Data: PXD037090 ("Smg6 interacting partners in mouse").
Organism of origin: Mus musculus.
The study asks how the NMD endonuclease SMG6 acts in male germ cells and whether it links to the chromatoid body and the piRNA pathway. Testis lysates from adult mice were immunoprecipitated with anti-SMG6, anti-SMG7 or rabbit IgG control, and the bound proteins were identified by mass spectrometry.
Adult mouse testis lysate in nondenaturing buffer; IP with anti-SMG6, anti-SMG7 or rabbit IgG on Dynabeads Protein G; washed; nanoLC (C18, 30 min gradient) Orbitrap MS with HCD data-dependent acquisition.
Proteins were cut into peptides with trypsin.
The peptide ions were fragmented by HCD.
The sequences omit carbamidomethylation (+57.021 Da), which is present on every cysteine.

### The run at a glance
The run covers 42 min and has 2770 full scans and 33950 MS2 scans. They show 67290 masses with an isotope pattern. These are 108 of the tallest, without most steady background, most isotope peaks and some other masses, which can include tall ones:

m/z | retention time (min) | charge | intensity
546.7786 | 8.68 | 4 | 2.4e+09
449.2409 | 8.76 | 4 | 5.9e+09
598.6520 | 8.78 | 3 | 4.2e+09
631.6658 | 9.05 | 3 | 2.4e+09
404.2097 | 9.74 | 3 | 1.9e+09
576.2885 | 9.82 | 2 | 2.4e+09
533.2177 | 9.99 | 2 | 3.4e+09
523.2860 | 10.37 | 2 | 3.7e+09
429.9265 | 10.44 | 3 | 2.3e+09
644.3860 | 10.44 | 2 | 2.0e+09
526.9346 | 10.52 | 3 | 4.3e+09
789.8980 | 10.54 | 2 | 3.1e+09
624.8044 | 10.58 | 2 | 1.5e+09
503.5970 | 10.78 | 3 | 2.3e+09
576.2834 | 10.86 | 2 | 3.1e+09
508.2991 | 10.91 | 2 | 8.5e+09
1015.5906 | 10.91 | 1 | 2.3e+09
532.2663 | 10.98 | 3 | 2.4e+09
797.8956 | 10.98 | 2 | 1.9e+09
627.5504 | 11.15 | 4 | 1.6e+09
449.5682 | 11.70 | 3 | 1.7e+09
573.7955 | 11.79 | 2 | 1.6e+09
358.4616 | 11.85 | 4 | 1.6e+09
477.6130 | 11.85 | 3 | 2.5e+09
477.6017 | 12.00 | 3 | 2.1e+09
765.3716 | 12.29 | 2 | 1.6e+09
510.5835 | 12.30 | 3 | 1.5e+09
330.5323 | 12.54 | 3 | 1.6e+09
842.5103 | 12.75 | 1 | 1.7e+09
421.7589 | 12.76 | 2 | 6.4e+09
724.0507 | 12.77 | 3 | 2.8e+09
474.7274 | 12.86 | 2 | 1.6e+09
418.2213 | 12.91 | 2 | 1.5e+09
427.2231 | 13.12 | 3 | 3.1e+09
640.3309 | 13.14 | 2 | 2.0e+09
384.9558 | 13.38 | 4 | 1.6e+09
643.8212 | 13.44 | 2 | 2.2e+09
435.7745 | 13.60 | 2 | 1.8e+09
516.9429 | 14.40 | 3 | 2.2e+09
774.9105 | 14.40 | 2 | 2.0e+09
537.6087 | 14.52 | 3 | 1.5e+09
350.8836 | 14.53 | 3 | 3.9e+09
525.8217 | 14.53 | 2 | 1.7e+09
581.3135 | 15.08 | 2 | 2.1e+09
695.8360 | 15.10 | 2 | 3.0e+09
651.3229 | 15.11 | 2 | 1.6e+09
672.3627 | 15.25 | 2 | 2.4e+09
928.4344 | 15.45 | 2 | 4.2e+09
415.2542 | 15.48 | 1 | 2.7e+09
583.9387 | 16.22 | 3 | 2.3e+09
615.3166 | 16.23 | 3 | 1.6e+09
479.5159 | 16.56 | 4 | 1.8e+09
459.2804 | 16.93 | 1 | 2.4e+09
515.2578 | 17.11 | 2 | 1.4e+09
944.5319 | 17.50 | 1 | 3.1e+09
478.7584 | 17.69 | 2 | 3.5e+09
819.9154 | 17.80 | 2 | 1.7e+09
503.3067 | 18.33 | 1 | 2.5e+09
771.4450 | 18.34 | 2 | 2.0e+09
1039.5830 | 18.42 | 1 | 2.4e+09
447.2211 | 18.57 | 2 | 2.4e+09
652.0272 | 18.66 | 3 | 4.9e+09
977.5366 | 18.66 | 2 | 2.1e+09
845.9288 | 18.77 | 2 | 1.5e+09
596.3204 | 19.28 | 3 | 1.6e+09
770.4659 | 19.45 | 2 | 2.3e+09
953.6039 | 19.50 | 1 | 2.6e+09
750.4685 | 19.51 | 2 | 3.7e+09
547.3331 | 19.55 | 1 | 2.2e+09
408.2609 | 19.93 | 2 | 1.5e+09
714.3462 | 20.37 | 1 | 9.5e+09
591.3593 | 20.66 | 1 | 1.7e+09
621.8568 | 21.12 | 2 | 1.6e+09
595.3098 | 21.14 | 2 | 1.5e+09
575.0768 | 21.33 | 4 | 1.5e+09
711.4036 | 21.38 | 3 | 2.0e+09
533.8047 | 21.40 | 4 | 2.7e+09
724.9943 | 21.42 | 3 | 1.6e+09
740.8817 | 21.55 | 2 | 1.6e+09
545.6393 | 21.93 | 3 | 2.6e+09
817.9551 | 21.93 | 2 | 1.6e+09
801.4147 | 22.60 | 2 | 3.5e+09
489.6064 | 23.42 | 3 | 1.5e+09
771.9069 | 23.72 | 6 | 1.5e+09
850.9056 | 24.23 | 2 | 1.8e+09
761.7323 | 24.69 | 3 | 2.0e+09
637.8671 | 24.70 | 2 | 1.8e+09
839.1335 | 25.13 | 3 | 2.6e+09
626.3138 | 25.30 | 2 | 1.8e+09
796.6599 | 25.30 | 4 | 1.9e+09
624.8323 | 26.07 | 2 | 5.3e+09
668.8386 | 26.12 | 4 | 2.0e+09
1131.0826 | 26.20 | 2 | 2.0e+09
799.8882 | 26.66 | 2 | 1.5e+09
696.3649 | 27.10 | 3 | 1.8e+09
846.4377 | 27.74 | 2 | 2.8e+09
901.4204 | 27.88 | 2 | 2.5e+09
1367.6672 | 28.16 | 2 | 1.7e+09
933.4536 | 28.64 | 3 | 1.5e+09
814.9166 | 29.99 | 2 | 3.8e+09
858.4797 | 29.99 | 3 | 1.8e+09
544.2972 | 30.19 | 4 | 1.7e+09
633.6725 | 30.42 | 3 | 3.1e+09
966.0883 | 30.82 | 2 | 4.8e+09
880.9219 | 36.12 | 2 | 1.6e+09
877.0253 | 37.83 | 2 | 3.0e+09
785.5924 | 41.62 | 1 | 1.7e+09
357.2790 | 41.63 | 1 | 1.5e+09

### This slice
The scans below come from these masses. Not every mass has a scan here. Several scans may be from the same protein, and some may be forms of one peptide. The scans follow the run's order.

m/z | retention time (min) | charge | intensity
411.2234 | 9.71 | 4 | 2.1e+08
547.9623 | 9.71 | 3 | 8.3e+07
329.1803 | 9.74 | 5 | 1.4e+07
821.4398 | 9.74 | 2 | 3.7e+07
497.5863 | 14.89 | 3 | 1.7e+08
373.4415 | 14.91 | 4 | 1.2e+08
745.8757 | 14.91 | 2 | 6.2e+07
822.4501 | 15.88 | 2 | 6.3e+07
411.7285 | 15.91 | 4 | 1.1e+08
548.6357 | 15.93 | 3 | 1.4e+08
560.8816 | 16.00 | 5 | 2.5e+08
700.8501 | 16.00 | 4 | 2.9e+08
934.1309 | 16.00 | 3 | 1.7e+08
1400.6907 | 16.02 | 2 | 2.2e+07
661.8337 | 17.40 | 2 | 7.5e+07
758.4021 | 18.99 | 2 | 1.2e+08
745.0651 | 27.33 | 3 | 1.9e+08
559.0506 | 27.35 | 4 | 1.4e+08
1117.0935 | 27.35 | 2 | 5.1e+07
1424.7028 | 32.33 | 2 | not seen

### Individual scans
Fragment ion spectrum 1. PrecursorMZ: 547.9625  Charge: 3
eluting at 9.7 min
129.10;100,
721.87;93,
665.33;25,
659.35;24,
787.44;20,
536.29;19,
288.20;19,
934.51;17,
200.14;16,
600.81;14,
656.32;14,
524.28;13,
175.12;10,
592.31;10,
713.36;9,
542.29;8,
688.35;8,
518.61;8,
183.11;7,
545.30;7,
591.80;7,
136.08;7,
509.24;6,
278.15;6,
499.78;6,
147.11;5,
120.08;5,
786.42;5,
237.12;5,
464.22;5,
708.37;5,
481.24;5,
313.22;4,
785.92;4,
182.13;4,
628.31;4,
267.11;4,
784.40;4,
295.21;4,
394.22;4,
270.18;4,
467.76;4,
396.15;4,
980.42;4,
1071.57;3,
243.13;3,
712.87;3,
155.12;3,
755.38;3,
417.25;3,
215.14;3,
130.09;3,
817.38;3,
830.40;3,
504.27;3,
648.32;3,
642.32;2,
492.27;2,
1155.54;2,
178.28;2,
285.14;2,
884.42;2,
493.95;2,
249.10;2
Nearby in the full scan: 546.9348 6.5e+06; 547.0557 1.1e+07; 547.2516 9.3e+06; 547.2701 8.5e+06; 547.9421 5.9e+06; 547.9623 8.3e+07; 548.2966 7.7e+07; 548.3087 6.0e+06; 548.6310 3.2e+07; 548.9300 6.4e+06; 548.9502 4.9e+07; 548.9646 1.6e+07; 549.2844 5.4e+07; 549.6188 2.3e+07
Shortlist:
1. AKLEEHFKNQELR, 99%
Peak identities: 120.08 (immonium F), 175.12 (y1), 182.13 (b2-18), 183.11 (b2-17), 200.14 (b2), 215.14 (internal LE-28), 243.13 (internal LE), 249.10 (internal EH-18), 267.11 (internal EH), 285.14 (internal HF), 288.20 (y2), 295.21 (b3-18), 313.22 (b3), 394.22 (y6^2+), 396.15 (internal EEH), 417.25 (y3), 467.76 (y7^2+), 492.27 (b8^2+), 509.24 (internal LEEH), 524.28 (y12^3+), 536.29 (y8^2+), 542.29 (parent-17^3+), 545.30 (y4), 591.80 (y9-18^2+), 592.31 (y9-18^2+ iso1), 600.81 (y9^2+), 642.32 (y5-17), 659.35 (y5), 665.33 (y10^2+), 708.37 (b6), 712.87 (y11-18^2+), 713.36 (y11-17^2+), 721.87 (y11^2+), 785.92 (y12^2+), 786.42 (y12^2+ iso1), 787.44 (y6), 934.51 (y7), 1071.57 (y8)

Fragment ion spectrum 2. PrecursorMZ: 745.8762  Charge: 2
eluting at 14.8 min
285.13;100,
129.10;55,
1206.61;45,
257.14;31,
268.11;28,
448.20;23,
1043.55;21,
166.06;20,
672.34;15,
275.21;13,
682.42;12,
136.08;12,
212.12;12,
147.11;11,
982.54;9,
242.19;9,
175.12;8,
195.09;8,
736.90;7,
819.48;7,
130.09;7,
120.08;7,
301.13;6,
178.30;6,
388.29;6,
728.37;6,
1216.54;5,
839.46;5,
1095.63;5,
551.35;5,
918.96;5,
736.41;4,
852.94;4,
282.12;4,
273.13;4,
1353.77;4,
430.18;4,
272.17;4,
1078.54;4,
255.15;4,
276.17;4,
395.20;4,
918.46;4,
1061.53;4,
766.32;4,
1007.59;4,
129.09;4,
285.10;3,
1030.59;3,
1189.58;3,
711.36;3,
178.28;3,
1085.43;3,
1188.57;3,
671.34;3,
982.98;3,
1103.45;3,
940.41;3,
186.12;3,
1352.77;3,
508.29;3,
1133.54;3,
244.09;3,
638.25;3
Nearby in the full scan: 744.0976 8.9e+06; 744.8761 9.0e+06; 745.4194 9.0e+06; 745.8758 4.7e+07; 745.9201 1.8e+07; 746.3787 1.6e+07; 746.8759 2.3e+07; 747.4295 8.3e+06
Shortlist:
1. FHYGFNSSYLKK, 99%
Peak identities: 120.08 (immonium F), 129.10 (y1-18), 130.09 (y1-17), 136.08 (immonium Y), 147.11 (y1), 242.19 (internal LK), 257.14 (a2), 275.21 (y2), 285.13 (b2), 388.29 (y3), 430.18 (b3-18), 448.20 (b3), 551.35 (y4), 672.34 (y11^2+), 766.32 (b6), 839.46 (y7), 940.41 (b8), 1043.55 (y9), 1103.45 (b9), 1189.58 (y10-17), 1206.61 (y10), 1216.54 (b10)
Looks chimeric with: HGSIIYHPSLLPR, 2+, precursor 745.42. Ions: 175.12 (y1), 195.09 (b2), 272.17 (y2), 282.12 (b3), 395.20 (b4), 682.42 (y6), 819.48 (y7), 1095.63 (y9), 1352.77 (y12)

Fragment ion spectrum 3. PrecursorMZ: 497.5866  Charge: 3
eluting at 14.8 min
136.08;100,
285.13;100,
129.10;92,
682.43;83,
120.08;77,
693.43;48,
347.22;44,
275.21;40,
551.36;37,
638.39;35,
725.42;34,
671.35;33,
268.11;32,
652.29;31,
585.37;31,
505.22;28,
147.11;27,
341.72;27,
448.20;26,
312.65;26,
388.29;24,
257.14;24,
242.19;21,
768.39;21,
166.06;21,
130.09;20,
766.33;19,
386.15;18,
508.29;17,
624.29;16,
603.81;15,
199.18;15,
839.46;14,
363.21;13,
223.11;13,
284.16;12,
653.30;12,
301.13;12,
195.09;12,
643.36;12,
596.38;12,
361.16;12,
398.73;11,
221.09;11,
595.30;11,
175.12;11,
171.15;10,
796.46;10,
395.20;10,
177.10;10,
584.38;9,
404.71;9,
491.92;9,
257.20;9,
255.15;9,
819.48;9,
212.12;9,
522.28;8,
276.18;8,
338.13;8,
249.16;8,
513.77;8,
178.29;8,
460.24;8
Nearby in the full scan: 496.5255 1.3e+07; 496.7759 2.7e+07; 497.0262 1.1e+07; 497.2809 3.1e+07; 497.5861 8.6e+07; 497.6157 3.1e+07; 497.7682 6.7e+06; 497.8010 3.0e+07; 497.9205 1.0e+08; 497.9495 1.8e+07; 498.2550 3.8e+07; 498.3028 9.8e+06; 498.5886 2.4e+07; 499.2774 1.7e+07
Same neutral mass as scan 2, at another charge and at about the same time. The peaks in common include that scan's b2, b3, b6, y1, y2, y3, y4 and y7.
Shortlist:
1. FHYGFNSSYLKK, 99%
Peak identities: 120.08 (immonium F), 129.10 (y1-18), 130.09 (y1-17), 136.08 (immonium Y), 147.11 (y1), 221.09 (internal YG), 242.19 (internal LK), 257.14 (a2), 257.20 (y2-18), 275.21 (y2), 276.18 (y4^2+), 285.13 (b2), 301.13 (internal HY), 338.13 (internal SSY), 363.21 (y6^2+), 388.29 (y3), 448.20 (b3), 505.22 (b4), 513.77 (y9-17^2+), 522.28 (y9^2+), 551.36 (y4), 595.30 (y10-17^2+), 603.81 (y10^2+), 624.29 (a5), 638.39 (y5), 652.29 (b5), 725.42 (y6), 766.33 (b6), 839.46 (y7)
Looks chimeric with: HGSIIYHPSLLPR, 3+, precursor 497.28. Ions: 175.12 (y1), 195.09 (b2), 395.20 (b4), 508.29 (b5), 585.37 (y5), 671.35 (b6), 682.43 (y6), 819.48 (y7)

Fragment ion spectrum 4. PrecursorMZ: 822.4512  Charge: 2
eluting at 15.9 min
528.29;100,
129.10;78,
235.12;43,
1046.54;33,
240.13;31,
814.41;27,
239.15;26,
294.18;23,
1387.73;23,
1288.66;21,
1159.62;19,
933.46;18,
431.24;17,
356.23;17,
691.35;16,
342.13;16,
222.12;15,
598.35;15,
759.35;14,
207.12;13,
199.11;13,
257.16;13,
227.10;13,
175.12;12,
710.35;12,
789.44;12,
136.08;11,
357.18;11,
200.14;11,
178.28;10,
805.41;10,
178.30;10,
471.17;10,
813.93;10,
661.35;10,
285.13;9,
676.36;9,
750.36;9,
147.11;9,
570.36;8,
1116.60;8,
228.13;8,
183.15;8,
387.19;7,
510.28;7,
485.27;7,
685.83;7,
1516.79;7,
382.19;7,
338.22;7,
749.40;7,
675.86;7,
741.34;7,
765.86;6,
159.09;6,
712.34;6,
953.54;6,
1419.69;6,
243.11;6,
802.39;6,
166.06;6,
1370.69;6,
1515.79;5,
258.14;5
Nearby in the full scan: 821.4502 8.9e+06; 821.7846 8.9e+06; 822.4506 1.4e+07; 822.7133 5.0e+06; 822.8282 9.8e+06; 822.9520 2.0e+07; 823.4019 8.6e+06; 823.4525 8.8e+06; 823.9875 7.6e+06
Shortlist:
1. KQVEILNQYPHFK, 99%
Peak identities: 129.10 (y1-18), 136.08 (immonium Y), 147.11 (y1), 200.14 (internal QV-28), 207.12 (internal PH-28), 228.13 (internal QV), 235.12 (internal PH), 239.15 (b2-18), 240.13 (b2-17), 243.11 (internal NQ), 257.16 (b2), 285.13 (internal HF), 294.18 (y2), 338.22 (b3-18), 356.23 (b3), 357.18 (internal QVE), 382.19 (internal PHF), 431.24 (y3), 485.27 (b4), 510.28 (y4-18), 528.29 (y4), 598.35 (b5), 675.86 (b11^2+), 676.36 (b11^2+ iso1), 691.35 (y5), 749.40 (b12^2+), 802.39 (y6-17), 813.93 (parent-17^2+), 933.46 (y7), 953.54 (b8), 1046.54 (y8), 1116.60 (b9), 1159.62 (y9), 1288.66 (y10), 1370.69 (y11-17), 1387.73 (y11), 1515.79 (y12), 1516.79 (y12 iso1)

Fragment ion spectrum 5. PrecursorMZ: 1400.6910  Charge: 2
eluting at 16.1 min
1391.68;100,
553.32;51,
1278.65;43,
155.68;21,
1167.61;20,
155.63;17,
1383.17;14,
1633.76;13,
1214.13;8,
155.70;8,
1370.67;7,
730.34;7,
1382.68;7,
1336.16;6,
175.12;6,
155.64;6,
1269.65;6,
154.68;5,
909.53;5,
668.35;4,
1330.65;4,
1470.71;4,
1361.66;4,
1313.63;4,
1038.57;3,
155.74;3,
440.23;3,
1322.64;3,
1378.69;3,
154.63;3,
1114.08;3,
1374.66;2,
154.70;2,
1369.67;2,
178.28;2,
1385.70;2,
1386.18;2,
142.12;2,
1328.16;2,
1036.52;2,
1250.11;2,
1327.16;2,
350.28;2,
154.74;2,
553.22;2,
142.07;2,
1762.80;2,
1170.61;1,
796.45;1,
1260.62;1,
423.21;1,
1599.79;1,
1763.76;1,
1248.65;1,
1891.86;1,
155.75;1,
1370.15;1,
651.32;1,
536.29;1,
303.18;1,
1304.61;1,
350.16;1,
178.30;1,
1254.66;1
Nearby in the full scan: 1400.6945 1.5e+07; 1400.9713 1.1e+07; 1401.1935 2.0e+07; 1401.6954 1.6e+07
Shortlist:
1. EDESIRPFKVETSDEEIKDLHQR, 99%
Peak identities: 175.12 (y1), 303.18 (y2), 423.21 (y3-17), 440.23 (y3), 536.29 (y4-17), 553.32 (y4), 651.32 (y5-17), 668.35 (y5), 730.34 (b6), 796.45 (y6), 909.53 (y7), 1038.57 (y8), 1114.08 (y18^2+), 1167.61 (y9), 1170.61 (y19^2+), 1214.13 (y20^2+), 1269.65 (y21-18^2+), 1278.65 (y21^2+), 1304.61 (b22-18^2+), 1313.63 (b22^2+), 1327.16 (y22-18^2+), 1330.65 (b11), 1336.16 (y22^2+), 1369.67 (y11), 1391.68 (parent-18^2+), 1470.71 (y12), 1633.76 (b14), 1762.80 (b15), 1891.86 (b16)

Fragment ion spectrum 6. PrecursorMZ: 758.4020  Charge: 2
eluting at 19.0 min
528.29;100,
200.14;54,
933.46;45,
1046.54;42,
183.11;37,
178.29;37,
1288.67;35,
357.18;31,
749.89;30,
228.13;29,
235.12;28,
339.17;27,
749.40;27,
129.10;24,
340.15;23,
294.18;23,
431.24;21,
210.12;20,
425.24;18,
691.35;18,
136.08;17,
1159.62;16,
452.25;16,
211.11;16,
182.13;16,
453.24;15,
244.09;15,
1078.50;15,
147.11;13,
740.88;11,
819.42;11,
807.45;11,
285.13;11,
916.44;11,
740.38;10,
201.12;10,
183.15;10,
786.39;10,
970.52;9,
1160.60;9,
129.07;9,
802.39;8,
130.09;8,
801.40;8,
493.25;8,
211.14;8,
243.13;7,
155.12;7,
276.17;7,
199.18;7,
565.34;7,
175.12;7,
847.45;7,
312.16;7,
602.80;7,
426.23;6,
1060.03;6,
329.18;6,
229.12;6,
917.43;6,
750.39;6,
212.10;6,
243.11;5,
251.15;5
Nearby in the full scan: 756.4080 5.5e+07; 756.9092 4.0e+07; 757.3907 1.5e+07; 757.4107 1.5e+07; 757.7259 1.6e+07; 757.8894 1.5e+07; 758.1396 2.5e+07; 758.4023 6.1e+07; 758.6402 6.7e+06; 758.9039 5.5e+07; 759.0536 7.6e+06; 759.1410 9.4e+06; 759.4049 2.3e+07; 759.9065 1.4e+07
Against scan 4, this peptide measures about 128.10 Da lighter. Recurring here: scan 4's y2, y3, y4, y5, y7, y8, y9 and y10. Shifted by that mass: that scan's b3 to 228.13 (b2 here), b4 to 357.18 (b3 here).
Shortlist:
1. QVEILNQYPHFK, 99%
Peak identities: 129.10 (y1-18), 130.09 (y1-17), 136.08 (immonium Y), 147.11 (y1), 200.14 (a2), 201.12 (internal VE-28), 210.12 (b2-18), 211.11 (b2-17), 228.13 (b2), 229.12 (internal VE), 235.12 (internal PH), 243.11 (internal NQ), 243.13 (internal EI), 276.17 (y2-18), 285.13 (internal HF), 294.18 (y2), 329.18 (a3), 339.17 (b3-18), 340.15 (b3-17), 357.18 (b3), 431.24 (y3), 452.25 (b4-18), 453.24 (b4-17), 528.29 (y4), 565.34 (b5-18), 602.80 (b10-18^2+), 691.35 (y5), 749.40 (parent-18^2+), 749.89 (parent-17^2+), 802.39 (y6-17), 819.42 (y6), 916.44 (y7-17), 933.46 (y7), 1046.54 (y8), 1159.62 (y9), 1288.67 (y10)

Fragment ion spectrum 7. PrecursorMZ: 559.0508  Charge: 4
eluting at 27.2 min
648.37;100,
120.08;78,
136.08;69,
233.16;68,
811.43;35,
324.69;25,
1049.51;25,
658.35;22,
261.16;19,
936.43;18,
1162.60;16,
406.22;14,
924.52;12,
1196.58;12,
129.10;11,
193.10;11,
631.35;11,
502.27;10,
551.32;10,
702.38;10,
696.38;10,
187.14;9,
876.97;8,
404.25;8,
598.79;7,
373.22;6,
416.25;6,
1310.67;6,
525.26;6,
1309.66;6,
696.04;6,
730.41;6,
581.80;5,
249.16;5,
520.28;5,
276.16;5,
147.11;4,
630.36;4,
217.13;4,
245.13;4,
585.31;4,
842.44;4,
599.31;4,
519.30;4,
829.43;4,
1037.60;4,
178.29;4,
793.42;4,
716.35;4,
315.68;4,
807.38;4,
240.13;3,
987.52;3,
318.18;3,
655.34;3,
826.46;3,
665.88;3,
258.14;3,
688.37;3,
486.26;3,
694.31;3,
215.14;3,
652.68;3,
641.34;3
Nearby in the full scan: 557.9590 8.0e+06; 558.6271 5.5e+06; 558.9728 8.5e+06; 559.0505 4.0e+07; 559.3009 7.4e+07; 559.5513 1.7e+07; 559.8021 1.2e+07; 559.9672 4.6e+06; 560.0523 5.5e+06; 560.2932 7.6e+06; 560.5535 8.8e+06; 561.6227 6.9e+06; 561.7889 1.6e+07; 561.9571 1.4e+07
Shortlist:
1. FLGYTEKDLELLYPFKEK, 99%
Peak identities: 120.08 (immonium F), 129.10 (y1-18), 136.08 (immonium Y), 147.11 (y1), 217.13 (internal PF-28), 233.16 (a2), 245.13 (internal PF), 258.14 (y2-18), 261.16 (b2), 276.16 (y4^2+), 315.68 (y5-18^2+), 318.18 (b3), 324.69 (y5^2+), 373.22 (internal PFK), 404.25 (y3), 406.22 (y6^2+), 486.26 (internal EKDL), 502.27 (internal PFKE), 519.30 (y8^2+), 551.32 (y4), 598.79 (b10^2+), 630.36 (y5-18), 631.35 (y5-17), 648.37 (y5), 655.34 (b11^2+), 658.35 (y16^3+), 696.04 (y17^3+), 696.38 (y17^3+ iso1), 811.43 (y6), 876.97 (y14^2+), 924.52 (y7), 1037.60 (y8), 1196.58 (b10), 1309.66 (b11), 1310.67 (b11 iso1)

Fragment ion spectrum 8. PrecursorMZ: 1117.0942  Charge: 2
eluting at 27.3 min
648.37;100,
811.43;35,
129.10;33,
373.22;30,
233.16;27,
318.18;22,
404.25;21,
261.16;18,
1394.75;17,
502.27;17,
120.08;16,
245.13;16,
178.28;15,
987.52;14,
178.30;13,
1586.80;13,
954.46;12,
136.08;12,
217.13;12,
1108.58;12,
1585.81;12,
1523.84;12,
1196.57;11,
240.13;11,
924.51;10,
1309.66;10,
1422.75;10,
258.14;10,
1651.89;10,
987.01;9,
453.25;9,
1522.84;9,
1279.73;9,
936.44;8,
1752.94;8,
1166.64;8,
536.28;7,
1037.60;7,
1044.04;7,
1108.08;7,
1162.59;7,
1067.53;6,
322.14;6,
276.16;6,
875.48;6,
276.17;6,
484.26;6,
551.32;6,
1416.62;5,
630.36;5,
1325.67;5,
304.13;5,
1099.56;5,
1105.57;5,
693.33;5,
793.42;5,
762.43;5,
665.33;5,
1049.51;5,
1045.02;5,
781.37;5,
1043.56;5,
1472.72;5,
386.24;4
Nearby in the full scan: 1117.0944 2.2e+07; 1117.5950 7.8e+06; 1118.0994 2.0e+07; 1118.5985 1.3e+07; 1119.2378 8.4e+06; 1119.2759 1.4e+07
Same neutral mass as scan 7, at another charge and at about the same time. Shared peaks include that scan's b10, b11, y3, y4, y5, y6, y7 and y8.
Shortlist:
1. FLGYTEKDLELLYPFKEK, 99%
Peak identities: 120.08 (immonium F), 129.10 (y1-18), 136.08 (immonium Y), 217.13 (internal PF-28), 233.16 (a2), 245.13 (internal PF), 258.14 (y2-18), 261.16 (b2), 276.16 (y2), 276.17 (internal FK), 304.13 (internal GYT-18), 318.18 (b3), 322.14 (internal GYT), 373.22 (internal PFK), 386.24 (y3-18), 404.25 (y3), 502.27 (internal PFKE), 536.28 (internal YPFK), 551.32 (y4), 630.36 (y5-18), 648.37 (y5), 693.33 (b6-18), 793.42 (b13^2+), 811.43 (y6), 924.51 (y7), 936.44 (b8-18), 954.46 (b8), 987.01 (y16^2+), 987.52 (y16^2+ iso1), 1037.60 (y8), 1043.56 (y17^2+), 1044.04 (b17^2+), 1049.51 (b9-18), 1067.53 (b9), 1108.08 (parent-18^2+), 1108.58 (parent-17^2+), 1166.64 (y9), 1196.57 (b10), 1279.73 (y10), 1309.66 (b11), 1394.75 (y11), 1422.75 (b12), 1522.84 (y12), 1523.84 (y12 iso1), 1585.81 (b13), 1586.80 (b13 iso1), 1651.89 (y13), 1752.94 (y14)

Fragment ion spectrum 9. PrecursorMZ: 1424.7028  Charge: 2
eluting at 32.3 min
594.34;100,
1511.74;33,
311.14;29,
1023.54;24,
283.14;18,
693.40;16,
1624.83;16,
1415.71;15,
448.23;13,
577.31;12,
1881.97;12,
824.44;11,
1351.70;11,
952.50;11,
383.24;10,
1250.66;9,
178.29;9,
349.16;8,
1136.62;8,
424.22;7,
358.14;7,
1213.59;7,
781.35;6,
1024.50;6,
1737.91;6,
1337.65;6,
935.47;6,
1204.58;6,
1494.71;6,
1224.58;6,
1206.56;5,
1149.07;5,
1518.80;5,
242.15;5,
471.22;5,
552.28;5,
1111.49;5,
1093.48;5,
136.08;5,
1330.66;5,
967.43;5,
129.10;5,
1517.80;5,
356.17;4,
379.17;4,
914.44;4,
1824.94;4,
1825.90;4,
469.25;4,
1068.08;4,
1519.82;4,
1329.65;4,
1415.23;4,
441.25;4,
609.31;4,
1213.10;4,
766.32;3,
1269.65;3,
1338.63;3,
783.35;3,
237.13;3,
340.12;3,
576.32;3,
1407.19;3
Shortlist:
1. FYIQGGDWGSLICTNIAQMVPNHVK, 99%
Peak identities: 129.10 (y1-18), 136.08 (immonium Y), 237.13 (internal HV), 242.15 (internal IQ), 283.14 (a2), 311.14 (b2), 349.16 (internal PNH), 358.14 (internal QGGD), 383.24 (y3), 424.22 (b3), 448.23 (internal VPNH), 552.28 (b4), 577.31 (y5-17), 594.34 (y5), 609.31 (b5), 693.40 (y6), 781.35 (b7), 824.44 (y7), 935.47 (y8-17), 952.50 (y8), 967.43 (b8), 1023.54 (y9), 1093.48 (b10-18), 1111.49 (b10), 1136.62 (y10), 1149.07 (y21^2+), 1204.58 (y22-17^2+), 1206.56 (b11-18), 1213.10 (y22^2+), 1213.59 (y22^2+ iso1), 1224.58 (b11), 1250.66 (y11), 1269.65 (y23^2+), 1337.65 (b12), 1351.70 (y12), 1415.71 (parent-18^2+), 1494.71 (y13-17), 1511.74 (y13), 1624.83 (y14), 1737.91 (y15), 1824.94 (y16), 1881.97 (y17)

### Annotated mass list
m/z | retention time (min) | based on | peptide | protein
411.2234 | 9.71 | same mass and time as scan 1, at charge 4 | AKLEEHFKNQELR | Ipo5
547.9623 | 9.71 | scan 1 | AKLEEHFKNQELR | Ipo5
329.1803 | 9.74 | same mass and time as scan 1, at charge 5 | AKLEEHFKNQELR | Ipo5
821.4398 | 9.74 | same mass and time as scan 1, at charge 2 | AKLEEHFKNQELR | Ipo5
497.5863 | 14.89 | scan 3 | FHYGFNSSYLKK | Ephx1
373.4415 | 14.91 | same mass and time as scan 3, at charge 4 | FHYGFNSSYLKK | Ephx1
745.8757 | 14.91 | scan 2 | FHYGFNSSYLKK | Ephx1
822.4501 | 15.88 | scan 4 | KQVEILNQYPHFK | Ephx1
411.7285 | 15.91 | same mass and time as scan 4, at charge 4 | KQVEILNQYPHFK | Ephx1
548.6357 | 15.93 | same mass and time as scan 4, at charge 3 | KQVEILNQYPHFK | Ephx1
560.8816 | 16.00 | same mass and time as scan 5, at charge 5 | EDESIRPFKVETSDEEIKDLHQR | Ephx1
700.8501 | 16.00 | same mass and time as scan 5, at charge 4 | EDESIRPFKVETSDEEIKDLHQR | Ephx1
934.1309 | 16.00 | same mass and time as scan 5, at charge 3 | EDESIRPFKVETSDEEIKDLHQR | Ephx1
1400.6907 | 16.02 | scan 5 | EDESIRPFKVETSDEEIKDLHQR | Ephx1
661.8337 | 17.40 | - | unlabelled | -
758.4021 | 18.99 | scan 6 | QVEILNQYPHFK | Ephx1
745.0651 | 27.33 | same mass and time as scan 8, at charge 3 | FLGYTEKDLELLYPFKEK | Ephx1
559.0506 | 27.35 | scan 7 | FLGYTEKDLELLYPFKEK | Ephx1
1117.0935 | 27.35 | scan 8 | FLGYTEKDLELLYPFKEK | Ephx1
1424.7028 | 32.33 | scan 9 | FYIQGGDWGSLICTNIAQMVPNHVK | Ephx1

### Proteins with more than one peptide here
- Scans 2, 3, 4, 5, 6, 7, 8 and 9: 6 peptides of Epoxide hydrolase 1 (Ephx1, Q9D379). These scans cover residues 44-66, 81-92, 105-117, 220-244 and 271-288 of its 455 residues.